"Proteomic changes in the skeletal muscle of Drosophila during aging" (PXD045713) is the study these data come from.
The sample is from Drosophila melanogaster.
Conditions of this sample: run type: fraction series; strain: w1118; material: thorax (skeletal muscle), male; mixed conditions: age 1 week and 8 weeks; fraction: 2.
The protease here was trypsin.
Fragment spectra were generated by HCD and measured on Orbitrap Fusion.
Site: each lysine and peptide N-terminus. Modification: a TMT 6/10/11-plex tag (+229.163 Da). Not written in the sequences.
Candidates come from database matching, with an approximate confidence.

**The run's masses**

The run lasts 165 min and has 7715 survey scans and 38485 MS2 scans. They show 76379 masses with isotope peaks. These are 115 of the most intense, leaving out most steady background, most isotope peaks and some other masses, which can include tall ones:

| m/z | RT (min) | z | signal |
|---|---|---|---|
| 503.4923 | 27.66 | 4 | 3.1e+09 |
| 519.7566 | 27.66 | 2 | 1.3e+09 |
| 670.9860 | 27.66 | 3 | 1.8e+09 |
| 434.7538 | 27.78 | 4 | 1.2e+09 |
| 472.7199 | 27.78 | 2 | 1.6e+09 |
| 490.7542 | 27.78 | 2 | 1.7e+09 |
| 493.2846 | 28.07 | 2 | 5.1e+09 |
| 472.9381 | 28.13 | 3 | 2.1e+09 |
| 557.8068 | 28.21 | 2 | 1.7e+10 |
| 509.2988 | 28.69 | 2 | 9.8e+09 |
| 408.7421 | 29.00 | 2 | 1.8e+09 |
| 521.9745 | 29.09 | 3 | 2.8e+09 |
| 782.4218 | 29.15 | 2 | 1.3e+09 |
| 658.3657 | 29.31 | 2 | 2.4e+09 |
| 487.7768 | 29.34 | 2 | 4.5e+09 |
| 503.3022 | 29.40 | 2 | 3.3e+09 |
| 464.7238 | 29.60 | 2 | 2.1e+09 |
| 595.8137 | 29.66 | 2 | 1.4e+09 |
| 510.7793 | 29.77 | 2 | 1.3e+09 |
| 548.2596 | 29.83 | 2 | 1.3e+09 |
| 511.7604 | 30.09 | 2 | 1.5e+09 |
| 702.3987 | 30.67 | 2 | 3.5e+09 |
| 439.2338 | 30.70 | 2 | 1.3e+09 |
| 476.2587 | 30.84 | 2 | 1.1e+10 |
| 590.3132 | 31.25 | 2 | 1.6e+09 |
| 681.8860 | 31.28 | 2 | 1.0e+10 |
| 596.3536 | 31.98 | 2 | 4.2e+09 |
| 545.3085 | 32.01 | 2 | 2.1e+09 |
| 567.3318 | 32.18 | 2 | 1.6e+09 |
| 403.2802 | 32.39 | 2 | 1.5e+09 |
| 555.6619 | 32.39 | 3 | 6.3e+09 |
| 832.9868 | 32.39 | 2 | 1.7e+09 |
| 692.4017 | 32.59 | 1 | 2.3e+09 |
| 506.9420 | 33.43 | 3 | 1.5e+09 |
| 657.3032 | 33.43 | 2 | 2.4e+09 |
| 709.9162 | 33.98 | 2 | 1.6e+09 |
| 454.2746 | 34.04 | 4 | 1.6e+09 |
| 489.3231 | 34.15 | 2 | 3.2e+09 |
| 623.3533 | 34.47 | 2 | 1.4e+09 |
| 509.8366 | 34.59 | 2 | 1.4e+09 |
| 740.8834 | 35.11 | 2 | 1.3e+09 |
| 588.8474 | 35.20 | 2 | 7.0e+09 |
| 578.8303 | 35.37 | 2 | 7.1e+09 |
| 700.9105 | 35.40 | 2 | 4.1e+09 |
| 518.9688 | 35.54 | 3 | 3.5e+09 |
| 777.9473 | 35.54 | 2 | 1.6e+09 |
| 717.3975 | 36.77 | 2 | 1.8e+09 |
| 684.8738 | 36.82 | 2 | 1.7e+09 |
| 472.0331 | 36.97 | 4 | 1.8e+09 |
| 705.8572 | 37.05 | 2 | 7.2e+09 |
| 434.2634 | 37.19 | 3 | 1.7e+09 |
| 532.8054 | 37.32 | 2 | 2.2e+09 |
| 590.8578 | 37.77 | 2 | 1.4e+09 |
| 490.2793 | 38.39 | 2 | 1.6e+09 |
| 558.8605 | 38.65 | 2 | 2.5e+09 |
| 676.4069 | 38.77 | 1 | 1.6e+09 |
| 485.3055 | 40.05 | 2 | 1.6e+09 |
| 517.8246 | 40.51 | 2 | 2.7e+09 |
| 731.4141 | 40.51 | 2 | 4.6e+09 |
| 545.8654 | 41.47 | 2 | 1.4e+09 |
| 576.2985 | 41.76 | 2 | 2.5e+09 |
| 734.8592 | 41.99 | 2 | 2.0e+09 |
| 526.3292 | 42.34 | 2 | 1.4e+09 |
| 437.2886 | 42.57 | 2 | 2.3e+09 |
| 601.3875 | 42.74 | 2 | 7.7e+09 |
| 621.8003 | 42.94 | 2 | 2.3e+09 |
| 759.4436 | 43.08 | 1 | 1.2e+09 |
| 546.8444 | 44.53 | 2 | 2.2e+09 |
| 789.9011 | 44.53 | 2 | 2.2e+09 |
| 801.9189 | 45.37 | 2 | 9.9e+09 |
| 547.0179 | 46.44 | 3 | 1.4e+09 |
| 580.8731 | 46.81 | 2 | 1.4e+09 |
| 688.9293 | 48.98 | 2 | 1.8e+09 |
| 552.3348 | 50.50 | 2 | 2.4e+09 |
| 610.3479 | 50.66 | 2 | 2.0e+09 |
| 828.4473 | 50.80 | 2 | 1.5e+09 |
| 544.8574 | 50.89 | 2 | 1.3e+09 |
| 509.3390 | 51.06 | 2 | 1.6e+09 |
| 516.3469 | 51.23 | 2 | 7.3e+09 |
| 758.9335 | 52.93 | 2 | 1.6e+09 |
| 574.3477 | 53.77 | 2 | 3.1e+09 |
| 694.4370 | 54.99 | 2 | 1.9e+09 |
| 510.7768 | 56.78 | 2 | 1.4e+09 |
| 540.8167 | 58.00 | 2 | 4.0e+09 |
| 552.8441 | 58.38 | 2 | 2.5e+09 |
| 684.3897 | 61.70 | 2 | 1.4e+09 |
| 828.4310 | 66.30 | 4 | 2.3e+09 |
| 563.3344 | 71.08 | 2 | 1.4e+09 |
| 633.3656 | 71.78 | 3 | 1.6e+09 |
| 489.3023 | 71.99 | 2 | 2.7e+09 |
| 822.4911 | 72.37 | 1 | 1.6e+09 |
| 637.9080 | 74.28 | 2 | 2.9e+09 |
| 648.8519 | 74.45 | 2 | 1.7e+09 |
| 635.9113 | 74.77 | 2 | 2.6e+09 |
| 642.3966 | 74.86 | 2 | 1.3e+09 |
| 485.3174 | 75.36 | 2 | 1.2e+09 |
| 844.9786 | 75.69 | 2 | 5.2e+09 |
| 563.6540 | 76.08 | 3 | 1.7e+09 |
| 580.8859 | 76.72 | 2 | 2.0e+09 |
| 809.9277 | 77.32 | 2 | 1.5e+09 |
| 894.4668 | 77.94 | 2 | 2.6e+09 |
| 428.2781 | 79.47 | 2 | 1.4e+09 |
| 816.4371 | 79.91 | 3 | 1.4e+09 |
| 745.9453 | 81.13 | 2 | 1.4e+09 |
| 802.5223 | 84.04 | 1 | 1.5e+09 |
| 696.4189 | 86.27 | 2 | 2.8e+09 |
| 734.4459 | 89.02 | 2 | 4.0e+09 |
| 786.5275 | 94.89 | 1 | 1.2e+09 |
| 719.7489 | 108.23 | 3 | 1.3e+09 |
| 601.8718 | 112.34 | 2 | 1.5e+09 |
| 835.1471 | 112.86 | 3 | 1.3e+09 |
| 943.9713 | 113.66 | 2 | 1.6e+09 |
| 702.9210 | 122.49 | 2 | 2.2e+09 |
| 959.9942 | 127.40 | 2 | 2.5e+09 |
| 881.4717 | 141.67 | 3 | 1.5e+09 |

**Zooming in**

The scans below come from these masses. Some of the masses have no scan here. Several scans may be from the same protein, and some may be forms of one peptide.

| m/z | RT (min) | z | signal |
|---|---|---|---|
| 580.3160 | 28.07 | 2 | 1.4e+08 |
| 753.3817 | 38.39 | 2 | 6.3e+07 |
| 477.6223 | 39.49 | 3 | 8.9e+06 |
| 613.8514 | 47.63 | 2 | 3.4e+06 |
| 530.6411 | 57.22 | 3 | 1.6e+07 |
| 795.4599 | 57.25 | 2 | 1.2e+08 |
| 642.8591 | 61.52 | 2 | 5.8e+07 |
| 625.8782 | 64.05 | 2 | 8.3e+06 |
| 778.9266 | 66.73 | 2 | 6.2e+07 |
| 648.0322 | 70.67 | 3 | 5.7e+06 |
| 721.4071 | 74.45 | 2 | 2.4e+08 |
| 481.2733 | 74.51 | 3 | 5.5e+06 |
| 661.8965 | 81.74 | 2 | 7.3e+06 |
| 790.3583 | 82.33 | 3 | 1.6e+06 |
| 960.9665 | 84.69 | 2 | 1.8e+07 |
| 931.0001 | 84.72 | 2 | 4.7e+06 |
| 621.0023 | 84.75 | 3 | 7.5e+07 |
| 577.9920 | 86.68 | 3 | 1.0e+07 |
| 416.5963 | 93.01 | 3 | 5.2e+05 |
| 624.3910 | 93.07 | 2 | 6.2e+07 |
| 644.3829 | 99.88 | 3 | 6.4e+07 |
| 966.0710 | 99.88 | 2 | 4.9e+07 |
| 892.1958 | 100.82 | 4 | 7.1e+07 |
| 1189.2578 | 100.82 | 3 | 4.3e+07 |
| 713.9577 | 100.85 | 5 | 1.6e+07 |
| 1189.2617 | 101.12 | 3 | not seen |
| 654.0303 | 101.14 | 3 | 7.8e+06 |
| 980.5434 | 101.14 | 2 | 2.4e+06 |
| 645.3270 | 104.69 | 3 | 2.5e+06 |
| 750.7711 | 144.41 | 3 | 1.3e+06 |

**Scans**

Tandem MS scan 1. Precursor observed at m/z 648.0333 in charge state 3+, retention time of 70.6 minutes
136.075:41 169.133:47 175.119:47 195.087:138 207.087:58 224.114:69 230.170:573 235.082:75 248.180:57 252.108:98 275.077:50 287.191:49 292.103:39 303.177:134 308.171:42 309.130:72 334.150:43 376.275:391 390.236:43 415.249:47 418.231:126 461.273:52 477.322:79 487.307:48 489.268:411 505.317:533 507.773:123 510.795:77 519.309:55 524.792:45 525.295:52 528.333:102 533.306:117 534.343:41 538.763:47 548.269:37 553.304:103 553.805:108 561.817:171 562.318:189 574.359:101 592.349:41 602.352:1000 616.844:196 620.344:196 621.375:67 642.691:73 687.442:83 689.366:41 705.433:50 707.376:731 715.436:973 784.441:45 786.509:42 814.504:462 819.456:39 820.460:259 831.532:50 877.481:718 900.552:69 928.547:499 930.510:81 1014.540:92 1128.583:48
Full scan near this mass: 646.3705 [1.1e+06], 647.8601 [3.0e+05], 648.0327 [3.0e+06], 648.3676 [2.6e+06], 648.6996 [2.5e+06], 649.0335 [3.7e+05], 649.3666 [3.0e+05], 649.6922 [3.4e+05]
Likeliest peptide: GMALLVNHGISDEK
Est. probability: 99%
Also possible: nothing close
Assigned peaks: 376.275 [y1+], 505.317 [y2+], 620.344 [y3+], 707.376 [y4+], 820.460 [y5+], 877.481 [y6+], 1014.540 [y7+], 507.773 [y7++], 1128.583 [y8+], 287.191 [b1+], 418.231 [b2+], 489.268 [b3+], 602.352 [b4+], 715.436 [b5+], 814.504 [b6+], 928.547 [b7+], 533.306 [b8++], 561.817 [b9++], 487.307 [y2-H2O+], 689.366 [y4-H2O+], 524.792 [b8-NH3++], 553.304 [b9-NH3++], 390.236 [a2+], 461.273 [a3+], 574.359 [a4+], 687.442 [a5+], 786.509 [a6+], 900.552 [a7+], 195.087 [internal-HG], 224.114 [internal-NH-CO], 252.108 [internal-NH], 308.171 [internal-HGI], 309.130 [internal-NHG], 230.170 [cleaved tag], 525.295 [b8-NH3++ M+1], 553.805 [b9-NH3++ M+1], 562.318 [b9++ M+1]

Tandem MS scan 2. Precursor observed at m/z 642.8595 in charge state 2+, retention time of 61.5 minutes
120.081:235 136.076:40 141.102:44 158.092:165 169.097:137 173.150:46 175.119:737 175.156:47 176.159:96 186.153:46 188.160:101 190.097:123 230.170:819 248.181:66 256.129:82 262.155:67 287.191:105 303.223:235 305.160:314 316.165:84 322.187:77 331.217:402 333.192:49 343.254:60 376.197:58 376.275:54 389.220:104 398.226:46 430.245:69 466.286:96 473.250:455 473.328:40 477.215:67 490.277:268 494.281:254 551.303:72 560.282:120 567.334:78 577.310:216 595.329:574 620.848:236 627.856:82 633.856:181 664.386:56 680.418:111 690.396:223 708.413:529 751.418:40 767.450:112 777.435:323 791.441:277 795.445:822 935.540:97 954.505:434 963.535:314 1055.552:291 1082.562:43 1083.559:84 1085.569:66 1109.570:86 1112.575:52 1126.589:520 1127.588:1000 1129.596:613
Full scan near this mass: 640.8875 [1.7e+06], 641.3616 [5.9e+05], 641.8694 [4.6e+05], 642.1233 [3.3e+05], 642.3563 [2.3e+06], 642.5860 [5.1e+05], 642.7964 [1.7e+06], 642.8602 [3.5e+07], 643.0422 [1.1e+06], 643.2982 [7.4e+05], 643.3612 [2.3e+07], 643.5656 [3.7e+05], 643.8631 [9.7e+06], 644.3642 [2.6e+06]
Likeliest peptide: TYTLSPAFR
Est. probability: 99%
Also possible: nothing close
Assigned peaks: 175.119 [y1+], 322.187 [y2+], 490.277 [y4+], 577.310 [y5+], 690.396 [y6+], 791.441 [y7+], 954.505 [y8+], 331.217 [b1+], 494.281 [b2+], 595.329 [b3+], 708.413 [b4+], 795.445 [b5+], 963.535 [b7+], 158.092 [y1-NH3+], 305.160 [y2-NH3+], 376.197 [y3-NH3+], 473.250 [y4-NH3+], 560.282 [y5-NH3+], 777.435 [b5-H2O+], 303.223 [a1+], 466.286 [a2+], 567.334 [a3+], 680.418 [a4+], 767.450 [a5+], 935.540 [a7+], 633.856 [precursor-H2O++], 141.102 [internal-PA-CO], 169.097 [internal-PA], 256.129 [internal-SPA], 316.165 [internal-PAF], 120.081 [immonium F], 136.076 [immonium Y], 230.170 [cleaved tag]

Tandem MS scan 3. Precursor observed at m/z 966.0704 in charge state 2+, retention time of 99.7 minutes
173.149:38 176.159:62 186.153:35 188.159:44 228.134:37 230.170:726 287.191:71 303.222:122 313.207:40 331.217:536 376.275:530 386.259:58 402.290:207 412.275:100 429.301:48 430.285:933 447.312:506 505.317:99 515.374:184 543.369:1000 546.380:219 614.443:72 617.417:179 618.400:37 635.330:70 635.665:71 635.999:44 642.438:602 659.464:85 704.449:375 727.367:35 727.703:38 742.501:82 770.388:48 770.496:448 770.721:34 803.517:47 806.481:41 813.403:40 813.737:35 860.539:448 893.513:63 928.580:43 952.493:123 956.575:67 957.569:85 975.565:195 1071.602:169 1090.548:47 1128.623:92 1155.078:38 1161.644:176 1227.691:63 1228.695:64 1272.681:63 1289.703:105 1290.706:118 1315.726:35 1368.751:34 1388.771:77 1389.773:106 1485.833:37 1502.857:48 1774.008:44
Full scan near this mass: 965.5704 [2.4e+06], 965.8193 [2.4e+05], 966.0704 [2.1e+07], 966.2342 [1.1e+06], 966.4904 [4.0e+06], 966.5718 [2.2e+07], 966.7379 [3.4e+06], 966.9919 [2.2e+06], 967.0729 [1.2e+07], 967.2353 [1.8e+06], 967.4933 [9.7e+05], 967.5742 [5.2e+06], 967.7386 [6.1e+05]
Likeliest peptide: TVIVQWDGVSAVAK
Est. probability: 99%
Also possible: nothing close
Assigned peaks: 376.275 [y1+], 447.312 [y2+], 546.380 [y3+], 617.417 [y4+], 704.449 [y5+], 803.517 [y6+], 860.539 [y7+], 975.565 [y8+], 1161.644 [y9+], 1289.703 [y10+], 1388.771 [y11+], 331.217 [b1+], 430.285 [b2+], 543.369 [b3+], 642.438 [b4+], 770.496 [b5+], 956.575 [b6+], 1071.602 [b7+], 1128.623 [b8+], 1227.691 [b9+], 429.301 [y2-H2O+], 1272.681 [y10-NH3+], 412.275 [b2-H2O+], 303.222 [a1+], 402.290 [a2+], 515.374 [a3+], 614.443 [a4+], 742.501 [a5+], 928.580 [a6+], 228.134 [internal-VQ], 230.170 [cleaved tag], 1228.695 [b9+ M+1], 1290.706 [y10+ M+1], 1389.773 [y11+ M+1]

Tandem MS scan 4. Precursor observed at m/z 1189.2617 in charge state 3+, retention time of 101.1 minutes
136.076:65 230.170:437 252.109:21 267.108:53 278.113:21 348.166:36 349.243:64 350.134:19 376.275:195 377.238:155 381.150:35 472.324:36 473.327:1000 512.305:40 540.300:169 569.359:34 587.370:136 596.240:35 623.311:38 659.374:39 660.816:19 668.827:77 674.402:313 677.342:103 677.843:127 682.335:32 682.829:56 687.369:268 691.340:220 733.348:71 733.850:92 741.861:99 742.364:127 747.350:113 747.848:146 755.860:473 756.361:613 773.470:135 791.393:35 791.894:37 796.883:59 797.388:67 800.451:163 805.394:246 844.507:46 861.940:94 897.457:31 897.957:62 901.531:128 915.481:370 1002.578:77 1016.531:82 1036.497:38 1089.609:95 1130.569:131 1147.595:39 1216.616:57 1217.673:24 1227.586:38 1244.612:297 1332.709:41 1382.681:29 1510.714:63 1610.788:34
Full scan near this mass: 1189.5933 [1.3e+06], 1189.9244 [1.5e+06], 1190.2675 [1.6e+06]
Likeliest peptide: FYFIDTNNHEVLAYDYNQSTGAVSNPK
Est. probability: 99%
Also possible: nothing close
Assigned peaks: 376.275 [y1+], 473.327 [y2+], 587.370 [y3+], 674.402 [y4+], 773.470 [y5+], 844.507 [y6+], 901.531 [y7+], 1002.578 [y8+], 1089.609 [y9+], 1217.673 [y10+], 377.238 [b1+], 540.300 [b2+], 687.369 [b3+], 800.451 [b4+], 915.481 [b5+], 1016.531 [b6+], 1130.569 [b7+], 1244.612 [b8+], 691.340 [b9++], 1510.714 [b10+], 755.860 [b10++], 805.394 [b11++], 861.940 [b12++], 897.457 [b13++], 1036.497 [b15++], 569.359 [y3-H2O+], 1227.586 [b8-NH3+], 682.335 [b9-H2O++], 682.829 [b9-NH3++], 747.350 [b10-NH3++], 796.883 [b11-NH3++], 349.243 [a1+], 512.305 [a2+], 659.374 [a3+], 1216.616 [a8+], 252.109 [internal-NH], 267.108 [internal-HE], 278.113 [internal-YN], 350.134 [internal-AYD], 381.150 [internal-NHE], 136.076 [immonium Y], 230.170 [cleaved tag], 747.848 [b10-NH3++ M+1], 756.361 [b10++ M+1], 797.388 [b11-NH3++ M+1], 897.957 [b13++ M+1]

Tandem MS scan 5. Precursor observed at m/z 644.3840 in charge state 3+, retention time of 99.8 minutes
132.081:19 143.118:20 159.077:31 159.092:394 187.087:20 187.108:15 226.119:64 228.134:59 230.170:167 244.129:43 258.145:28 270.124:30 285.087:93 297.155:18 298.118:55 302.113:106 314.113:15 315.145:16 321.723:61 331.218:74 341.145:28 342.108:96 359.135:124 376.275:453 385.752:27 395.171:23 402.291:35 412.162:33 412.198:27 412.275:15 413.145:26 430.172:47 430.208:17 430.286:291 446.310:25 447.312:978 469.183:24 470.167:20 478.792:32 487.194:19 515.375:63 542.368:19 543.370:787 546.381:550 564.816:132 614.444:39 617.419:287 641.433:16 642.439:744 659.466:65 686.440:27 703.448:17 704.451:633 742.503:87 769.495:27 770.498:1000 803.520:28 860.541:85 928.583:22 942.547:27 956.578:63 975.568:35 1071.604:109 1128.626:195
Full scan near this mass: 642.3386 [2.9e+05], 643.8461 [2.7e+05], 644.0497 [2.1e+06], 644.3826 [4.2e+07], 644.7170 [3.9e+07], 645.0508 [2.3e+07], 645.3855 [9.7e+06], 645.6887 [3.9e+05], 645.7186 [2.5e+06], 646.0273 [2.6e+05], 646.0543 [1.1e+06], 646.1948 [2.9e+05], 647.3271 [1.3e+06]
The same neutral mass as scan 3, in a different charge state and at about the same time. The peaks in common include that scan's y1+, y2+, y3+, y4+, y5+, y6+, y7+ and y8+.
Likeliest peptide: TVIVQWDGVSAVAK
Est. probability: 99%
Also possible: nothing close
Assigned peaks: 376.275 [y1+], 447.312 [y2+], 546.381 [y3+], 617.419 [y4+], 704.451 [y5+], 803.520 [y6+], 860.541 [y7+], 975.568 [y8+], 331.218 [b1+], 430.286 [b2+], 543.370 [b3+], 642.439 [b4+], 770.498 [b5+], 956.578 [b6+], 1071.604 [b7+], 1128.626 [b8+], 686.440 [y5-H2O+], 412.275 [b2-H2O+], 402.291 [a2+], 515.375 [a3+], 614.444 [a4+], 742.503 [a5+], 928.583 [a6+], 159.077 [internal-SA], 187.108 [internal-VS], 226.119 [internal-GVS-H2O], 228.134 [internal-VQ], 244.129 [internal-GVS], 258.145 [internal-VSA], 302.113 [internal-WD], 315.145 [internal-QW], 359.135 [internal-WDG], 430.172 [internal-QWD], 487.194 [internal-QWDG], 159.092 [immonium W], 230.170 [cleaved tag]

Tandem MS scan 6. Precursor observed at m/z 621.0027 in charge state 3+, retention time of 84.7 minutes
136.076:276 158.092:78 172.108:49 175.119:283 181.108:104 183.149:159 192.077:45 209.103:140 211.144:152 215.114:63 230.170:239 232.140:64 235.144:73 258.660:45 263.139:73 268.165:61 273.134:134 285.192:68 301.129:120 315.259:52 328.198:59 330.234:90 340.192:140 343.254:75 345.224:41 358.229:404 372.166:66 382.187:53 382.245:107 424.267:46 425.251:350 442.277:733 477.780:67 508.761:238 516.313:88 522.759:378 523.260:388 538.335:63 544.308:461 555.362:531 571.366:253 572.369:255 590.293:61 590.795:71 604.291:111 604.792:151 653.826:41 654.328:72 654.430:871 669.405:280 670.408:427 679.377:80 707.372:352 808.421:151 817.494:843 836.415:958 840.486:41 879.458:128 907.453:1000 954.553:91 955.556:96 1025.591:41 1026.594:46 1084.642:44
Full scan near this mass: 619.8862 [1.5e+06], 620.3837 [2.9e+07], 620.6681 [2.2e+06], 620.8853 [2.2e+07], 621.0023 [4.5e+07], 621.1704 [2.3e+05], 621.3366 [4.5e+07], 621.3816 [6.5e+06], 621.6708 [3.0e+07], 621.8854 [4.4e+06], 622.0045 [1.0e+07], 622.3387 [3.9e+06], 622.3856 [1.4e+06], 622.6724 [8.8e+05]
Likeliest peptide: QWYEAHYVLPLGR
Est. probability: 99%
Also possible: nothing close
Assigned peaks: 175.119 [y1+], 232.140 [y2+], 345.224 [y3+], 442.277 [y4+], 555.362 [y5+], 654.430 [y6+], 817.494 [y7+], 954.553 [y8+], 477.780 [y8++], 1025.591 [y9+], 358.229 [b1+], 544.308 [b2+], 707.372 [b3+], 836.415 [b4+], 907.453 [b5+], 522.759 [b6++], 604.291 [b7++], 653.826 [b8++], 158.092 [y1-NH3+], 215.114 [y2-NH3+], 328.198 [y3-NH3+], 424.267 [y4-H2O+], 425.251 [y4-NH3+], 538.335 [y5-NH3+], 330.234 [a1+], 516.313 [a2+], 679.377 [a3+], 808.421 [a4+], 879.458 [a5+], 181.108 [internal-AH-CO], 183.149 [internal-LP-CO], 209.103 [internal-AH], 211.144 [internal-LP], 235.144 [internal-YV-CO], 263.139 [internal-YV], 268.165 [internal-PLG], 273.134 [internal-HY-CO], 301.129 [internal-HY], 372.166 [internal-AHY], 136.076 [immonium Y], 230.170 [cleaved tag], 523.260 [b6++ M+1], 604.792 [b7++ M+1], 955.556 [y8+ M+1], 1026.594 [y9+ M+1]

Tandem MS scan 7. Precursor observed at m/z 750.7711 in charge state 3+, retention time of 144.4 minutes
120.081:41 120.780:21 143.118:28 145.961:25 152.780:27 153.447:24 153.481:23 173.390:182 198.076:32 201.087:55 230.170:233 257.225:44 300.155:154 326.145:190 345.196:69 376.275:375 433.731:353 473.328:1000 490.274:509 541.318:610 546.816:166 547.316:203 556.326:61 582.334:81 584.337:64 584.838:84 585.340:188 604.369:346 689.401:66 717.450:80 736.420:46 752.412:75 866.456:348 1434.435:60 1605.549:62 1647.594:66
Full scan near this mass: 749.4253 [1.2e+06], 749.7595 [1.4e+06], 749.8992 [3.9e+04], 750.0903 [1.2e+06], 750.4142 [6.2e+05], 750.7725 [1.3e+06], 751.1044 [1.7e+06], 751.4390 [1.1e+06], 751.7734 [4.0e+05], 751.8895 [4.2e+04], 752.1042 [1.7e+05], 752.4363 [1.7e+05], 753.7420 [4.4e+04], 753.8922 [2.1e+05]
Likeliest peptide: DPVPNNLLAVAEAIMPK
Est. probability: 99%
Also possible: nothing close
Assigned peaks: 376.275 [y1+], 473.328 [y2+], 604.369 [y3+], 717.450 [y4+], 345.196 [b1+], 541.318 [b3+], 752.412 [b5+], 866.456 [b6+], 201.087 [internal-AE], 300.155 [internal-VAE], 326.145 [internal-PNN], 230.170 [cleaved tag]

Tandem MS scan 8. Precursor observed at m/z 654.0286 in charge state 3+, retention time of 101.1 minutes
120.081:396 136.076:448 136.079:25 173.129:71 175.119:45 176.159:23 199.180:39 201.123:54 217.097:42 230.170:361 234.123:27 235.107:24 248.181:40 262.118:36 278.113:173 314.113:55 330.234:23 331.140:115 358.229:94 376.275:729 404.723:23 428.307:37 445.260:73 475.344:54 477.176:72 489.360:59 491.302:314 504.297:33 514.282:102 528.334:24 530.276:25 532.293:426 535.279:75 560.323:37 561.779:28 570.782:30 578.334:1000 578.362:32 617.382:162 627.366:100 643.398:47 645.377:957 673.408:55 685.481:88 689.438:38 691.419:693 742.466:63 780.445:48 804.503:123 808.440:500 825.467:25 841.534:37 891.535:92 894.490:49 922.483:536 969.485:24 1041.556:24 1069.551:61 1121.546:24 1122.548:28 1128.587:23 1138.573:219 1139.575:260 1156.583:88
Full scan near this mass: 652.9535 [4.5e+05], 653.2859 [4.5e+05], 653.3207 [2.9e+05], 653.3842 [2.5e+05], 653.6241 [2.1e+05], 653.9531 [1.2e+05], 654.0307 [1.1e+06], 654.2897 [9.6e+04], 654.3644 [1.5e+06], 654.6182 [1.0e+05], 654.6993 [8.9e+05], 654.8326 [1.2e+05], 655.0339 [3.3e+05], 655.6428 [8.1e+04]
Likeliest peptide: QSSIYNFSILSDK
Est. probability: 99%
Also possible: nothing close
Assigned peaks: 376.275 [y1+], 491.302 [y2+], 578.334 [y3+], 691.419 [y4+], 804.503 [y5+], 891.535 [y6+], 358.229 [b1+], 445.260 [b2+], 532.293 [b3+], 645.377 [b4+], 808.440 [b5+], 922.483 [b6+], 1069.551 [b7+], 1156.583 [b8+], 560.323 [y3-H2O+], 673.408 [y4-H2O+], 514.282 [b3-H2O+], 627.366 [b4-H2O+], 1138.573 [b8-H2O+], 330.234 [a1+], 504.297 [a3+], 617.382 [a4+], 780.445 [a5+], 894.490 [a6+], 1041.556 [a7+], 1128.587 [a8+], 173.129 [internal-SI-CO], 201.123 [internal-SI], 217.097 [internal-FS-H2O], 234.123 [internal-NF-CO], 235.107 [internal-FS], 262.118 [internal-NF], 278.113 [internal-YN], 120.081 [immonium F], 136.076 [immonium Y], 230.170 [cleaved tag], 1139.575 [b8-H2O+ M+1]

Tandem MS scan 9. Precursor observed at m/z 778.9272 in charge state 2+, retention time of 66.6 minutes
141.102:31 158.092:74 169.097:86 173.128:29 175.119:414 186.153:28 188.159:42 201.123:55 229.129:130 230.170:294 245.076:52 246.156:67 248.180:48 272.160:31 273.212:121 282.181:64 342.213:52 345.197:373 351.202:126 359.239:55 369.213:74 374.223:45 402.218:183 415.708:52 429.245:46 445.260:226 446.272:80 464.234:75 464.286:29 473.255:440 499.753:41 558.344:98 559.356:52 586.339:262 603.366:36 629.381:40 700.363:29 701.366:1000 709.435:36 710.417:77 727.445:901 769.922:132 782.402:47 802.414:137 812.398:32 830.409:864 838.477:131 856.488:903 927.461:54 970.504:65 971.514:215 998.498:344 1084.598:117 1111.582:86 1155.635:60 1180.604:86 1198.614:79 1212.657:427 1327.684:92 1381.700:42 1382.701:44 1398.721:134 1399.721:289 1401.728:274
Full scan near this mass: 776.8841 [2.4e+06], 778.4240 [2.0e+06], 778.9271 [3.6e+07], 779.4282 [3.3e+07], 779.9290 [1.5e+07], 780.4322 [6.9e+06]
Likeliest peptide: DGAIDEPALSLAR
Est. probability: 99%
Also possible: nothing close
Assigned peaks: 175.119 [y1+], 246.156 [y2+], 359.239 [y3+], 446.272 [y4+], 559.356 [y5+], 727.445 [y7+], 856.488 [y8+], 971.514 [y9+], 1084.598 [y10+], 1155.635 [y11+], 1212.657 [y12+], 345.197 [b1+], 402.218 [b2+], 473.255 [b3+], 586.339 [b4+], 701.366 [b5+], 830.409 [b6+], 927.461 [b7+], 998.498 [b8+], 1111.582 [b9+], 1198.614 [b10+], 158.092 [y1-NH3+], 229.129 [y2-NH3+], 342.213 [y3-NH3+], 429.245 [y4-NH3+], 709.435 [y7-H2O+], 710.417 [y7-NH3+], 838.477 [y8-H2O+], 812.398 [b6-H2O+], 1180.604 [b10-H2O+], 374.223 [a2+], 445.260 [a3+], 558.344 [a4+], 802.414 [a6+], 970.504 [a8+], 769.922 [precursor-H2O++], 141.102 [internal-PA-CO], 169.097 [internal-PA], 173.128 [internal-LS-CO], 201.123 [internal-LS], 245.076 [internal-DE], 272.160 [internal-ALS], 282.181 [internal-PAL], 369.213 [internal-PALS], 230.170 [cleaved tag]

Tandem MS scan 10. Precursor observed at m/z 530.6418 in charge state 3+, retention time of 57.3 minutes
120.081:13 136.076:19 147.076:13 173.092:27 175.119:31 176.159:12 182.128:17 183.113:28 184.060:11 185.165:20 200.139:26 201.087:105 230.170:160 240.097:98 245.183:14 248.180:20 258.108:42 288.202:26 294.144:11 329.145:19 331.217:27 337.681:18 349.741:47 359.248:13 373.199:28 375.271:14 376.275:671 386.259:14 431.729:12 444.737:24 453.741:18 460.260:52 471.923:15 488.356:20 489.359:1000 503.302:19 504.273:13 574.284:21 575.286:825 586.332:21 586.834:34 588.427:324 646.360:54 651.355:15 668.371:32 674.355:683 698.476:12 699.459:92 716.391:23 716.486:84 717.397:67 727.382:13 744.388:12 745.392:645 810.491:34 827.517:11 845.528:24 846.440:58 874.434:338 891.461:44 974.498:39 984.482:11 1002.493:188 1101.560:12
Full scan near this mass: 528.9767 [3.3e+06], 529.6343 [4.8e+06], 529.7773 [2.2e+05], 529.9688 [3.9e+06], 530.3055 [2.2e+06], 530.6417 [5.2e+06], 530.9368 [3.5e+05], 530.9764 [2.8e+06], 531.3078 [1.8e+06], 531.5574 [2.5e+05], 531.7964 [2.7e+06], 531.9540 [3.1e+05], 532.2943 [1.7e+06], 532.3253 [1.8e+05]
Likeliest peptide: TEDVAEQVIK
Est. probability: 99%
Also possible: nothing close
Assigned peaks: 376.275 [y1+], 489.359 [y2+], 245.183 [y2++], 588.427 [y3+], 716.486 [y4+], 845.528 [y5+], 331.217 [b1+], 460.260 [b2+], 575.286 [b3+], 674.355 [b4+], 745.392 [b5+], 874.434 [b6+], 1002.493 [b7+], 1101.560 [b8+], 359.248 [y1-NH3+], 698.476 [y4-H2O+], 699.459 [y4-NH3+], 827.517 [y5-H2O+], 727.382 [b5-H2O+], 984.482 [b7-H2O+], 646.360 [a4+], 717.397 [a5+], 846.440 [a6+], 974.498 [a7+], 173.092 [internal-AE-CO], 201.087 [internal-AE], 240.097 [internal-EQ-H2O], 258.108 [internal-EQ], 329.145 [internal-AEQ], 230.170 [cleaved tag]

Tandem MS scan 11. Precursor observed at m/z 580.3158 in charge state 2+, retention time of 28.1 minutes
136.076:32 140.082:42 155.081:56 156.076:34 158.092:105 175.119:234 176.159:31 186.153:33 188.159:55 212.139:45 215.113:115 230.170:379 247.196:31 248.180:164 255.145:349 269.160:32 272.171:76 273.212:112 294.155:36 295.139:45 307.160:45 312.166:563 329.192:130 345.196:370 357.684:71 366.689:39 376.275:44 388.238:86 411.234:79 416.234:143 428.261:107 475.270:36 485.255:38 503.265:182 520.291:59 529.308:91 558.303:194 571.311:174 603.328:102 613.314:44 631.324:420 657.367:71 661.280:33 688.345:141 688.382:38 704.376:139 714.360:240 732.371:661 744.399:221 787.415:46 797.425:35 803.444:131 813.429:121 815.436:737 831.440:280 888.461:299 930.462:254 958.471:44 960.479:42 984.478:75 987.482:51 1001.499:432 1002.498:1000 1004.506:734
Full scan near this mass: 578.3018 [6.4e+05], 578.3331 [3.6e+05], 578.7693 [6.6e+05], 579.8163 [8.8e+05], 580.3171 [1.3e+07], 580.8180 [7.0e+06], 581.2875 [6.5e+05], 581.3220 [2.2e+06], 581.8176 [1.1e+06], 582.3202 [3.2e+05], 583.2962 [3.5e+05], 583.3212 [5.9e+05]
Likeliest peptide: DASQTVGPR
Est. probability: 99%
Also possible: nothing close
Assigned peaks: 175.119 [y1+], 272.171 [y2+], 329.192 [y3+], 428.261 [y4+], 529.308 [y5+], 657.367 [y6+], 744.399 [y7+], 815.436 [y8+], 345.196 [b1+], 416.234 [b2+], 503.265 [b3+], 631.324 [b4+], 732.371 [b5+], 831.440 [b6+], 888.461 [b7+], 158.092 [y1-NH3+], 255.145 [y2-NH3+], 312.166 [y3-NH3+], 411.234 [y4-NH3+], 797.425 [y8-H2O+], 485.255 [b3-H2O+], 613.314 [b4-H2O+], 714.360 [b5-H2O+], 813.429 [b6-H2O+], 388.238 [a2+], 475.270 [a3+], 603.328 [a4+], 704.376 [a5+], 803.444 [a6+], 571.311 [precursor-H2O++], 155.081 [internal-GP], 230.170 [cleaved tag]

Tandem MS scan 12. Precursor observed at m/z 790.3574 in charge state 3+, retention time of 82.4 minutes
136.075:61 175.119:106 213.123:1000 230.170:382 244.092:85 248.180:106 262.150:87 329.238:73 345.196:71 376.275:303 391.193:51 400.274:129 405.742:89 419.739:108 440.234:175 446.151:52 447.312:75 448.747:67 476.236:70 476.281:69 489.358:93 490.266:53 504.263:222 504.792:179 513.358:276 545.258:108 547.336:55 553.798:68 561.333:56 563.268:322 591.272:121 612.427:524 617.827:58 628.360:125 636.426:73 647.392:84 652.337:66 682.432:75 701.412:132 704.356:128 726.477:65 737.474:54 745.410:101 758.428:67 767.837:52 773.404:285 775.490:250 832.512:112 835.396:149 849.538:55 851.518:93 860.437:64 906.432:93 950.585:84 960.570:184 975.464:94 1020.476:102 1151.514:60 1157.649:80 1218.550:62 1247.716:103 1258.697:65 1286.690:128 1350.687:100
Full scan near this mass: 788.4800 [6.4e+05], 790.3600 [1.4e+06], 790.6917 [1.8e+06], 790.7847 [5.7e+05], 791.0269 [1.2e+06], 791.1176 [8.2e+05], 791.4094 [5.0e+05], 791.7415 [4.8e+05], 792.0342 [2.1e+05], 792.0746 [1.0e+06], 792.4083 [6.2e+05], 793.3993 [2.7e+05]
Likeliest peptide: DMSPISDQDMNAMLAEESR
Est. probability: 99%
Also possible: nothing close
Assigned peaks: 175.119 [y1+], 262.150 [y2+], 391.193 [y3+], 591.272 [y5+], 704.356 [y6+], 835.396 [y7+], 906.432 [y8+], 1020.476 [y9+], 1151.514 [y10+], 345.196 [b1+], 476.236 [b2+], 563.268 [b3+], 773.404 [b5+], 860.437 [b6+], 975.464 [b7+], 1218.550 [b9+], 545.258 [b3-H2O+], 745.410 [a5+], 446.151 [internal-SDQD], 230.170 [cleaved tag]

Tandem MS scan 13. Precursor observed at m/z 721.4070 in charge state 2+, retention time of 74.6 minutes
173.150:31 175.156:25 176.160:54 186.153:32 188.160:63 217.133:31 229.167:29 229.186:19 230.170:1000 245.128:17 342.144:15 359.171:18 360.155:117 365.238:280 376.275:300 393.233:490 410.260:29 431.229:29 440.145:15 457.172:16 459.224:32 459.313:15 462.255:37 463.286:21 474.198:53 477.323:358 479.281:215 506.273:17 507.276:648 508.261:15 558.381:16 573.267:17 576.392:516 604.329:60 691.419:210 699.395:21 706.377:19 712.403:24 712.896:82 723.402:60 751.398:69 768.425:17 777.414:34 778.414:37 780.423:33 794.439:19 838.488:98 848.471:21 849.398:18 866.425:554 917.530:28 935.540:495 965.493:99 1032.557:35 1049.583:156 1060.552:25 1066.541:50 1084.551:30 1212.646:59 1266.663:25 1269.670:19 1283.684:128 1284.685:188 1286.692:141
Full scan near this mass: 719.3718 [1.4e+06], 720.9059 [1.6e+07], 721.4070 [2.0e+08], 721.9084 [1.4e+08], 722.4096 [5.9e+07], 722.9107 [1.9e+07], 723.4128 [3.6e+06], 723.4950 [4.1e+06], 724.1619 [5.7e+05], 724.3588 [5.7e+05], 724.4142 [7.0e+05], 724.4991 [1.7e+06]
Likeliest peptide: YNPFDVTK
Est. probability: 99%
Also possible: nothing close
Assigned peaks: 376.275 [y1+], 477.323 [y2+], 576.392 [y3+], 691.419 [y4+], 838.488 [y5+], 935.540 [y6+], 1049.583 [y7+], 393.233 [b1+], 507.276 [b2+], 604.329 [b3+], 751.398 [b4+], 866.425 [b5+], 965.493 [b6+], 1066.541 [b7+], 459.313 [y2-H2O+], 558.381 [y3-H2O+], 917.530 [y6-H2O+], 1032.557 [y7-NH3+], 849.398 [b5-NH3+], 365.238 [a1+], 479.281 [a2+], 723.402 [a4+], 712.403 [precursor-H2O++], 712.896 [precursor-NH3++], 217.133 [internal-PF-CO], 245.128 [internal-PF], 359.171 [internal-NPF], 360.155 [internal-PFD], 459.224 [internal-PFDV], 474.198 [internal-NPFD], 230.170 [cleaved tag]

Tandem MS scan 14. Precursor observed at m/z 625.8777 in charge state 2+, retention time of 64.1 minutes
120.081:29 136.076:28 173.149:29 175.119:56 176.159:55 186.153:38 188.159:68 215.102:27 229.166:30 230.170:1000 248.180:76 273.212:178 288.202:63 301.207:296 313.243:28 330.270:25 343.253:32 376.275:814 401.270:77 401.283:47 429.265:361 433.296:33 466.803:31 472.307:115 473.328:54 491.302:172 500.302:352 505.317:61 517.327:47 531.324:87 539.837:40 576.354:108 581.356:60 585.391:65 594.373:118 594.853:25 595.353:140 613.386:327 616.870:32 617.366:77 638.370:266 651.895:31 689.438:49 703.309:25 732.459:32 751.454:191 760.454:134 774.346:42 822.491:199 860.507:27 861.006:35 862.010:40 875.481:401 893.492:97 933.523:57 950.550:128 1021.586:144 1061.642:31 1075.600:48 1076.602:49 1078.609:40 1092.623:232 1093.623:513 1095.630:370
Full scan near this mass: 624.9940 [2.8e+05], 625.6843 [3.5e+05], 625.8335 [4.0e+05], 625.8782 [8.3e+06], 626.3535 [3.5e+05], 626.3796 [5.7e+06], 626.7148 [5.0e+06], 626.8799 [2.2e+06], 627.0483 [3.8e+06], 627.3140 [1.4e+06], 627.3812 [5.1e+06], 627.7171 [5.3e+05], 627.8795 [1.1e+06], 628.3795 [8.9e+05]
Likeliest peptide: AQALFDK
Est. probability: 99%
Also possible: nothing close
Assigned peaks: 376.275 [y1+], 491.302 [y2+], 638.370 [y3+], 751.454 [y4+], 822.491 [y5+], 950.550 [y6+], 301.207 [b1+], 429.265 [b2+], 500.302 [b3+], 613.386 [b4+], 760.454 [b5+], 875.481 [b6+], 933.523 [y6-NH3+], 273.212 [a1+], 401.270 [a2+], 472.307 [a3+], 585.391 [a4+], 732.459 [a5+], 616.870 [precursor-H2O++], 617.366 [precursor-NH3++], 120.081 [immonium F], 230.170 [cleaved tag]

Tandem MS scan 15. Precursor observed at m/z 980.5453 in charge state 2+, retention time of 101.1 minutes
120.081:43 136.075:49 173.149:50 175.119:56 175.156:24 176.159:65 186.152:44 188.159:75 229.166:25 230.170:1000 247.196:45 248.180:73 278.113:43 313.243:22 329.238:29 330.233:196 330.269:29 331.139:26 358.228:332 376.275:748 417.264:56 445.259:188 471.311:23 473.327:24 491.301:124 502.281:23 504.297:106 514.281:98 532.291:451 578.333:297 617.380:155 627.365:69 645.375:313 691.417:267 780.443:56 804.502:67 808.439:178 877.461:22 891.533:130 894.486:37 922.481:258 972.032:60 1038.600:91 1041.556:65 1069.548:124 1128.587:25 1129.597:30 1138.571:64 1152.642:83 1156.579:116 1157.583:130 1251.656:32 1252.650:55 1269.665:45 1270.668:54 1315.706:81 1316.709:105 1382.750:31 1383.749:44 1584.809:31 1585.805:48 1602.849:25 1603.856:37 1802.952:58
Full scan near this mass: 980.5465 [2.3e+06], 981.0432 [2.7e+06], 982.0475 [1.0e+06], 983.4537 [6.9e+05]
Same neutral mass as scan 8, at another charge and at about the same time. Recurring here: that scan's b7+, b8+, y1+, y2+, y3+, y4+, y5+ and y6+.
Likeliest peptide: QSSIYNFSILSDK
Est. probability: 99%
Also possible: nothing close
Assigned peaks: 376.275 [y1+], 491.301 [y2+], 578.333 [y3+], 691.417 [y4+], 804.502 [y5+], 891.533 [y6+], 1038.600 [y7+], 1152.642 [y8+], 1315.706 [y9+], 1602.849 [y12+], 358.228 [b1+], 445.259 [b2+], 532.291 [b3+], 645.375 [b4+], 808.439 [b5+], 922.481 [b6+], 1069.548 [b7+], 1156.579 [b8+], 1269.665 [b9+], 1382.750 [b10+], 1584.809 [b12+], 514.281 [b3-H2O+], 627.365 [b4-H2O+], 1138.571 [b8-H2O+], 1251.656 [b9-H2O+], 330.233 [a1+], 417.264 [a2+], 504.297 [a3+], 617.380 [a4+], 780.443 [a5+], 894.486 [a6+], 1041.556 [a7+], 1128.587 [a8+], 972.032 [precursor-NH3++], 278.113 [internal-YN], 120.081 [immonium F], 136.075 [immonium Y], 230.170 [cleaved tag], 1129.597 [a8+ M+1], 1157.583 [b8+ M+1], 1270.668 [b9+ M+1], 1316.709 [y9+ M+1], 1383.749 [b10+ M+1], 1585.805 [b12+ M+1], 1603.856 [y12+ M+1]

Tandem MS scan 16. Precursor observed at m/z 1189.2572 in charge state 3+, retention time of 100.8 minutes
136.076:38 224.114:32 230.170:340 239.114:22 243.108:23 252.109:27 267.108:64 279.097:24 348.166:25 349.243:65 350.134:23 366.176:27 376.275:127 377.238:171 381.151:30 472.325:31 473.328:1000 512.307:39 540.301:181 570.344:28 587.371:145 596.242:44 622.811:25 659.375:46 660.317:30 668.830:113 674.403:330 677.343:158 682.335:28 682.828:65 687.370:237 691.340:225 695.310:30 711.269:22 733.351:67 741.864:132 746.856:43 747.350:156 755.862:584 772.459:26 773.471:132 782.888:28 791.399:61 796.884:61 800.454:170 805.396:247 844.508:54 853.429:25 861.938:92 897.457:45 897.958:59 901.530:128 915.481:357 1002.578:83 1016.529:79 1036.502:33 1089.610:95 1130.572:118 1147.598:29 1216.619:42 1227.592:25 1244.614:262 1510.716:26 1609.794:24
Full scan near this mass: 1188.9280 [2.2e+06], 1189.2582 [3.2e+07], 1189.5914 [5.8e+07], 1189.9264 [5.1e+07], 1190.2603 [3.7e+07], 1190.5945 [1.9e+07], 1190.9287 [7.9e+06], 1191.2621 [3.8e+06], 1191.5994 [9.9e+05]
Same precursor as scan 4 and at about the same time. Shared peaks include that scan's y2+, y3+, y4+, y5+, y6+, y7+, y8+ and y9+.
Likeliest peptide: FYFIDTNNHEVLAYDYNQSTGAVSNPK
Est. probability: 99%
Also possible: nothing close
Assigned peaks: 376.275 [y1+], 473.328 [y2+], 587.371 [y3+], 674.403 [y4+], 773.471 [y5+], 844.508 [y6+], 901.530 [y7+], 1002.578 [y8+], 1089.610 [y9+], 377.238 [b1+], 540.301 [b2+], 687.370 [b3+], 800.454 [b4+], 915.481 [b5+], 1016.529 [b6+], 1130.572 [b7+], 1244.614 [b8+], 691.340 [b9++], 1510.716 [b10+], 755.862 [b10++], 1609.794 [b11+], 805.396 [b11++], 861.938 [b12++], 897.457 [b13++], 1036.502 [b15++], 570.344 [y3-NH3+], 1227.592 [b8-NH3+], 682.335 [b9-H2O++], 682.828 [b9-NH3++], 746.856 [b10-H2O++], 747.350 [b10-NH3++], 796.884 [b11-NH3++], 853.429 [b12-NH3++], 349.243 [a1+], 512.307 [a2+], 659.375 [a3+], 772.459 [a4+], 1216.619 [a8+], 224.114 [internal-NH-CO], 239.114 [internal-HE-CO], 243.108 [internal-NQ], 252.109 [internal-NH], 267.108 [internal-HE], 279.097 [internal-YD], 348.166 [internal-HEV-H2O], 350.134 [internal-AYD], 366.176 [internal-HEV], 381.151 [internal-NHE], 136.076 [immonium Y], 230.170 [cleaved tag], 897.958 [b13++ M+1]

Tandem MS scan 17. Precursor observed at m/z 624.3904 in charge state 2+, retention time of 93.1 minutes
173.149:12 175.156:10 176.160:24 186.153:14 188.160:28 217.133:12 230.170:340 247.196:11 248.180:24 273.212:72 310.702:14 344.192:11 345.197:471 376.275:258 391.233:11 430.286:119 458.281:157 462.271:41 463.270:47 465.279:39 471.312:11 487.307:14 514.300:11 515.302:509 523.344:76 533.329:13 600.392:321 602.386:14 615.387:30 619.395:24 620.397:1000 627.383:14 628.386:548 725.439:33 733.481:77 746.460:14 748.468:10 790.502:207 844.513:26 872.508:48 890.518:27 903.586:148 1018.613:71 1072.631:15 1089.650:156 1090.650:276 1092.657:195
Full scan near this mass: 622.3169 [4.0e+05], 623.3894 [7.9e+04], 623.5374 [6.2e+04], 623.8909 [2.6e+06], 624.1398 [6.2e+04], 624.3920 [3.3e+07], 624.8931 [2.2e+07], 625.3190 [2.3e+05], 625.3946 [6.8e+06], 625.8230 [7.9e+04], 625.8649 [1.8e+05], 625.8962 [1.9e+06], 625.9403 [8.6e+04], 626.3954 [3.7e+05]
Likeliest peptide: DIGLPFK
Est. probability: 99%
Also possible: nothing close
Assigned peaks: 376.275 [y1+], 523.344 [y2+], 620.397 [y3+], 733.481 [y4+], 790.502 [y5+], 903.586 [y6+], 345.197 [b1+], 458.281 [b2+], 515.302 [b3+], 628.386 [b4+], 725.439 [b5+], 872.508 [b6+], 602.386 [y3-H2O+], 430.286 [a2+], 487.307 [a3+], 600.392 [a4+], 844.513 [a6+], 615.387 [precursor-H2O++], 230.170 [cleaved tag]

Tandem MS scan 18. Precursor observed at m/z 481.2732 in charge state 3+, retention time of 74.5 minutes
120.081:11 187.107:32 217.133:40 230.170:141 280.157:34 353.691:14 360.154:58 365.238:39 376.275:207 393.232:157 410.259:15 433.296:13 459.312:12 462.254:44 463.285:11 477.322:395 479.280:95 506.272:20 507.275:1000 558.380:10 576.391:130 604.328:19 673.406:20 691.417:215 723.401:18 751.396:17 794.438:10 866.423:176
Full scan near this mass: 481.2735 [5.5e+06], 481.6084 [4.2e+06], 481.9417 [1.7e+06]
The same neutral mass as scan 13, in a different charge state and at about the same time. The peaks in common include that scan's b2+, b3+, b4+, b5+, y1+, y2+, y3+ and y4+.
Likeliest peptide: YNPFDVTK
Est. probability: 99%
Also possible: nothing close
Assigned peaks: 376.275 [y1+], 477.322 [y2+], 576.391 [y3+], 691.417 [y4+], 393.232 [b1+], 507.275 [b2+], 604.328 [b3+], 751.396 [b4+], 866.423 [b5+], 459.312 [y2-H2O+], 558.380 [y3-H2O+], 673.406 [y4-H2O+], 365.238 [a1+], 479.280 [a2+], 723.401 [a4+], 360.154 [internal-PFD], 120.081 [immonium F], 230.170 [cleaved tag]

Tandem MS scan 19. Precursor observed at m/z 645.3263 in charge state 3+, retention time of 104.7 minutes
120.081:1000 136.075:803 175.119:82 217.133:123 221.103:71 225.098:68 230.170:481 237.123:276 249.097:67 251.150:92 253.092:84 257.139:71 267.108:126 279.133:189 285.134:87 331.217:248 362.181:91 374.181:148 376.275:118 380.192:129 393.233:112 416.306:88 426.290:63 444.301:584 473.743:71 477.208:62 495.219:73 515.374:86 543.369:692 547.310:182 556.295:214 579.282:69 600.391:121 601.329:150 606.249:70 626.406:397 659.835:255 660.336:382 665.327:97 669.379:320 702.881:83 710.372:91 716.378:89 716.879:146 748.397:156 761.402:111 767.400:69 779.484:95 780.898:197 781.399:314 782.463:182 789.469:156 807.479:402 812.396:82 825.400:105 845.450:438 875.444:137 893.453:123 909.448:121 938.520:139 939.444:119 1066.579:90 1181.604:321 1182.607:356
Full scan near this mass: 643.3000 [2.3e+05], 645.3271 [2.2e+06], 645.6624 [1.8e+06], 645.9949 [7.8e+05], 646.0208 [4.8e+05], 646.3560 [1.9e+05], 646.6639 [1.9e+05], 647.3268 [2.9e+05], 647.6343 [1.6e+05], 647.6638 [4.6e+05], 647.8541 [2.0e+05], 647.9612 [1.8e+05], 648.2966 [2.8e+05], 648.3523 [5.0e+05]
Likeliest peptide: TLVTYMQDHLEHFA
Est. probability: 99%
Also possible: nothing close
Assigned peaks: 237.123 [y2+], 374.181 [y3+], 331.217 [b1+], 444.301 [b2+], 543.369 [b3+], 807.479 [b5+], 938.520 [b6+], 1066.579 [b7+], 1181.604 [b8+], 659.835 [b9++], 716.378 [b10++], 780.898 [b11++], 426.290 [b2-H2O+], 626.406 [b4-H2O+], 789.469 [b5-H2O+], 416.306 [a2+], 515.374 [a3+], 779.484 [a5+], 225.098 [internal-DH-CO], 249.097 [internal-EH-H2O], 251.150 [internal-HL], 253.092 [internal-DH], 257.139 [internal-HF-CO], 267.108 [internal-EH], 285.134 [internal-HF], 362.181 [internal-HLE-H2O], 380.192 [internal-HLE], 495.219 [internal-DHLE], 120.081 [immonium F], 136.075 [immonium Y], 230.170 [cleaved tag], 660.336 [b9++ M+1], 716.879 [b10++ M+1], 781.399 [b11++ M+1], 1182.607 [b8+ M+1]

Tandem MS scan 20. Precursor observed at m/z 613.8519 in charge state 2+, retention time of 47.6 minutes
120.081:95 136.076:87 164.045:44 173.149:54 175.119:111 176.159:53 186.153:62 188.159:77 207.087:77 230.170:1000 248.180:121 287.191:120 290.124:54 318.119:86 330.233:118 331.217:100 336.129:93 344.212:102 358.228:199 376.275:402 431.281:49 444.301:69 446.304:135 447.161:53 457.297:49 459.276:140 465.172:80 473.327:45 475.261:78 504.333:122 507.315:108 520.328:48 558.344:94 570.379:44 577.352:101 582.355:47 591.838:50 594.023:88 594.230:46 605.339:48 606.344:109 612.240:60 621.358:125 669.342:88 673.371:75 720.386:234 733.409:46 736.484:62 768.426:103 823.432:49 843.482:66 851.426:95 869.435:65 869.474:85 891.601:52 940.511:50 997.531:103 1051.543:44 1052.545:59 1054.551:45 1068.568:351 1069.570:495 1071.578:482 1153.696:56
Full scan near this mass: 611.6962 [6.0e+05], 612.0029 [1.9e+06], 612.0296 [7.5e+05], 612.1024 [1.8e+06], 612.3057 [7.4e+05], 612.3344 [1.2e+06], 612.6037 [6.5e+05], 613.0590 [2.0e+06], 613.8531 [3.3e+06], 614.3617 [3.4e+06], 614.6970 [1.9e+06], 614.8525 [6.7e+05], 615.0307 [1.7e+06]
Likeliest peptide: GATFNMK
Est. probability: 99%
Also possible: nothing close
Assigned peaks: 376.275 [y1+], 507.315 [y2+], 621.358 [y3+], 768.426 [y4+], 869.474 [y5+], 940.511 [y6+], 287.191 [b1+], 358.228 [b2+], 459.276 [b3+], 606.344 [b4+], 720.386 [b5+], 851.426 [b6+], 330.233 [a2+], 431.281 [a3+], 823.432 [a6+], 605.339 [precursor-NH3++], 120.081 [immonium F], 230.170 [cleaved tag]

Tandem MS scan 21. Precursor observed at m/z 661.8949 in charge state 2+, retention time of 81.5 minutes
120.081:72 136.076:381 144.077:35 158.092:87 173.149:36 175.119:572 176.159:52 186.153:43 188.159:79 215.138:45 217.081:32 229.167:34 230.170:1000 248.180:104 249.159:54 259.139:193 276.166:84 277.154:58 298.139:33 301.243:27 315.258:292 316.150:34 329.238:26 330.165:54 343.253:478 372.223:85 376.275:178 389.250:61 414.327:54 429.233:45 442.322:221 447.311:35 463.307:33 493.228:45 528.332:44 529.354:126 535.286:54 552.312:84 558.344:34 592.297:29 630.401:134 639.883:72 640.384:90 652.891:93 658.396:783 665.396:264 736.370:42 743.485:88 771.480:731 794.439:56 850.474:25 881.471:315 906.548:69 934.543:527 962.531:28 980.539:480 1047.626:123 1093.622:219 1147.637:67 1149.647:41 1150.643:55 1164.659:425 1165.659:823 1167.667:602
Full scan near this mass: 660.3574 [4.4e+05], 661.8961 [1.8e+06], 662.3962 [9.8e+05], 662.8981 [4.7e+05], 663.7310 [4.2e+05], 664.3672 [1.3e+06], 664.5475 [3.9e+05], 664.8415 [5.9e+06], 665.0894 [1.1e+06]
Likeliest peptide: LVSEIYLTR
Est. probability: 99%
Also possible: nothing close
Assigned peaks: 175.119 [y1+], 276.166 [y2+], 389.250 [y3+], 552.312 [y4+], 665.396 [y5+], 794.439 [y6+], 881.471 [y7+], 980.539 [y8+], 343.253 [b1+], 442.322 [b2+], 529.354 [b3+], 658.396 [b4+], 771.480 [b5+], 934.543 [b6+], 1047.626 [b7+], 158.092 [y1-NH3+], 259.139 [y2-NH3+], 372.223 [y3-NH3+], 535.286 [y4-NH3+], 962.531 [y8-H2O+], 640.384 [b4-H2O+], 315.258 [a1+], 414.327 [a2+], 630.401 [a4+], 743.485 [a5+], 906.548 [a6+], 652.891 [precursor-H2O++], 215.138 [internal-LT], 217.081 [internal-SE], 249.159 [internal-IY-CO], 277.154 [internal-IY], 298.139 [internal-VSE-H2O], 316.150 [internal-VSE], 330.165 [internal-SEI], 429.233 [internal-VSEI], 493.228 [internal-SEIY], 136.076 [immonium Y], 230.170 [cleaved tag]

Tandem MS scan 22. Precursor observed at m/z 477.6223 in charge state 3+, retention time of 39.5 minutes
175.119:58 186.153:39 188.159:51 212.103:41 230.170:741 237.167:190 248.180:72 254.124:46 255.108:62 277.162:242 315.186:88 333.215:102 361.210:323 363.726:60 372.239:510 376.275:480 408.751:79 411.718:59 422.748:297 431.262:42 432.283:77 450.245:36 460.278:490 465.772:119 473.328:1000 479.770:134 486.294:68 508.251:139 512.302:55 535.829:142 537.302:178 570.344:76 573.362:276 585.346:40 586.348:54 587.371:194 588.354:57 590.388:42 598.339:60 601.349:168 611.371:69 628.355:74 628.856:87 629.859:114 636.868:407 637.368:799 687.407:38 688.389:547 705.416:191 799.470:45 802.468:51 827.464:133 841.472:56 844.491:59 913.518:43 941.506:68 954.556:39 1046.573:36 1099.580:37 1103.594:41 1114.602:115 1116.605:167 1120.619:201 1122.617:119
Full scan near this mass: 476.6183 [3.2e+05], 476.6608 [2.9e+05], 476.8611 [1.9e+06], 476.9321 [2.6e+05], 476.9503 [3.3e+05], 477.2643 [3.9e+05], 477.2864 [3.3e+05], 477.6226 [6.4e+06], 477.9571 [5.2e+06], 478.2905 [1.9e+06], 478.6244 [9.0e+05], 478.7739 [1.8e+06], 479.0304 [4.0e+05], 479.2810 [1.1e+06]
Likeliest peptide: MVLDRNPK
Est. probability: 99%
Also possible: nothing close
Assigned peaks: 376.275 [y1+], 473.328 [y2+], 237.167 [y2++], 587.371 [y3+], 372.239 [y4++], 486.294 [y6++], 535.829 [y7++], 361.210 [b1+], 460.278 [b2+], 573.362 [b3+], 688.389 [b4+], 844.491 [b5+], 422.748 [b5++], 479.770 [b6++], 570.344 [y3-NH3+], 363.726 [y4-NH3++], 841.472 [y5-NH3+], 954.556 [y6-NH3+], 827.464 [b5-NH3+], 941.506 [b6-NH3+], 333.215 [a1+], 432.283 [a2+], 212.103 [internal-NP], 230.170 [cleaved tag]

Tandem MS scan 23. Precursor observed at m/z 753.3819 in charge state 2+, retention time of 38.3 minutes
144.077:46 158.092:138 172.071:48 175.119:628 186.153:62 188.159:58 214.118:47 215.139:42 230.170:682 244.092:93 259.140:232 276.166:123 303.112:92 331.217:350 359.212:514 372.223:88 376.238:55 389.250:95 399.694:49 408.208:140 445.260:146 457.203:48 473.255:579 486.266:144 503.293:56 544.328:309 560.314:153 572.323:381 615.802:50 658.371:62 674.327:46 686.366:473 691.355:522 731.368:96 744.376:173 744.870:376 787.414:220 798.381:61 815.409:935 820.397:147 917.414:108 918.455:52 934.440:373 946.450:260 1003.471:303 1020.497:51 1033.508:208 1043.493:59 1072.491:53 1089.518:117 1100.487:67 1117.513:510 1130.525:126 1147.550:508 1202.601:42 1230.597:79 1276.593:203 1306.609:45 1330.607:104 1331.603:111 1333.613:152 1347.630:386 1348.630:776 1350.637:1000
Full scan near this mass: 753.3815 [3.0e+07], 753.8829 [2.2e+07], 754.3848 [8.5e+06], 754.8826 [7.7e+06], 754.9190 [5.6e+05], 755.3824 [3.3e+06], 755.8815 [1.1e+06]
Likeliest peptide: ENVNEMGNLTR
Est. probability: 99%
Also possible: nothing close
Assigned peaks: 175.119 [y1+], 276.166 [y2+], 389.250 [y3+], 503.293 [y4+], 560.314 [y5+], 691.355 [y6+], 820.397 [y7+], 934.440 [y8+], 1033.508 [y9+], 1147.550 [y10+], 359.212 [b1+], 473.255 [b2+], 572.323 [b3+], 686.366 [b4+], 815.409 [b5+], 946.450 [b6+], 1003.471 [b7+], 1117.513 [b8+], 1230.597 [b9+], 158.092 [y1-NH3+], 259.140 [y2-NH3+], 372.223 [y3-NH3+], 486.266 [y4-NH3+], 674.327 [y6-NH3+], 917.414 [y8-NH3+], 1130.525 [y10-NH3+], 798.381 [b5-NH3+], 1100.487 [b8-NH3+], 331.217 [a1+], 445.260 [a2+], 544.328 [a3+], 658.371 [a4+], 787.414 [a5+], 918.455 [a6+], 1089.518 [a8+], 1202.601 [a9+], 744.376 [precursor-H2O++], 744.870 [precursor-NH3++], 144.077 [internal-GN-CO], 172.071 [internal-GN], 214.118 [internal-NV], 215.139 [internal-LT], 244.092 [internal-NE], 303.112 [internal-MGN], 457.203 [internal-NVNE], 230.170 [cleaved tag]

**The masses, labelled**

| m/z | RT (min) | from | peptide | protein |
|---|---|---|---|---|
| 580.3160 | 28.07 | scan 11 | DASQTVGPR | Cat |
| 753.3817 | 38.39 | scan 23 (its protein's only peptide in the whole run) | ENVNEMGNLTR | MnM (rests on one peptide) |
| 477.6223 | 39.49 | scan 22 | MVLDRNPK | Cat |
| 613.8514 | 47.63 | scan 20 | GATFNMK | ALiX |
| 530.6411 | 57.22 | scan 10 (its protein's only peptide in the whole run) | TEDVAEQVIK | Surf4 (rests on one peptide) |
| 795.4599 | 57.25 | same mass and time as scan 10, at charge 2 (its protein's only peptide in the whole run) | TEDVAEQVIK | Surf4 (rests on one peptide) |
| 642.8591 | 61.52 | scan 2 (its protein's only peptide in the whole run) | TYTLSPAFR | AsnRS-m (rests on one peptide) |
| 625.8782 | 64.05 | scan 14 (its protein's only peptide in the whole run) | AQALFDK | Pih1D1 (rests on one peptide) |
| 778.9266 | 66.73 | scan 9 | DGAIDEPALSLAR | ALiX |
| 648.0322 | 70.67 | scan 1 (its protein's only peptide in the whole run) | GMALLVNHGISDEK | SD09582p (Q8MZG6) (rests on one peptide) |
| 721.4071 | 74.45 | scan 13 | YNPFDVTK | Cat |
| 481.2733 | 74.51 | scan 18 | YNPFDVTK | Cat |
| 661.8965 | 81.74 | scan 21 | LVSEIYLTR | PlexA |
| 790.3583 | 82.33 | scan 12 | DMSPISDQDMNAMLAEESR | PlexA |
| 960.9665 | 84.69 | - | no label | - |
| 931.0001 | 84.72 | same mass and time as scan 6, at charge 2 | QWYEAHYVLPLGR | RpS8 |
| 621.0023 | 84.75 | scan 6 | QWYEAHYVLPLGR | RpS8 |
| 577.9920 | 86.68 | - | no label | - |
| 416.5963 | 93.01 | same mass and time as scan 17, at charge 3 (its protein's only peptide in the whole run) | DIGLPFK | vari (rests on one peptide) |
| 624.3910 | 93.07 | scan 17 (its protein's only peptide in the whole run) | DIGLPFK | vari (rests on one peptide) |
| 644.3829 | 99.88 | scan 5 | TVIVQWDGVSAVAK | smp-30 |
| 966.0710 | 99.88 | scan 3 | TVIVQWDGVSAVAK | smp-30 |
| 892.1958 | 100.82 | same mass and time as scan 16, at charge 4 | FYFIDTNNHEVLAYDYNQSTGAVSNPK | smp-30 |
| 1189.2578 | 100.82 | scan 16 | FYFIDTNNHEVLAYDYNQSTGAVSNPK | smp-30 |
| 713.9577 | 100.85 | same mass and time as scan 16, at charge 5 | FYFIDTNNHEVLAYDYNQSTGAVSNPK | smp-30 |
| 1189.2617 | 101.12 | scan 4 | FYFIDTNNHEVLAYDYNQSTGAVSNPK | smp-30 |
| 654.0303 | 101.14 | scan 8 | QSSIYNFSILSDK | PlexA |
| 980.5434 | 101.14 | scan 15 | QSSIYNFSILSDK | PlexA |
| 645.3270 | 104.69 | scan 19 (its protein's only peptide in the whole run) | TLVTYMQDHLEHFA | GH19585p (Q7JWR4) (rests on one peptide) |
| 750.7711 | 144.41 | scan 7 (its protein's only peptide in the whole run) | DPVPNNLLAVAEAIMPK | Ubr3 (rests on one peptide) |

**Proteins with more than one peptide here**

- Scans 3, 4, 5 and 16: 2 peptides of Regucalcin (smp-30, H8F4T3). These scans cover residues 83-96 and 174-200 of its 306 residues.
- Scans 8, 12, 15 and 21: 3 peptides of Plexin A, isoform A (PlexA, Q9V491). These scans cover residues 1651-1663, 1724-1732 and 1872-1890 of its 1945 residues.
- Scans 9 and 20: 2 peptides of ALG-2 interacting protein X (ALiX, Q9VB05). These scans cover residues 577-583 and 593-605 of its 836 residues.
- Scans 11, 13, 18 and 22: 3 peptides of Catalase (Cat, P17336). These scans cover residues 37-45, 292-299 and 314-321 of its 506 residues.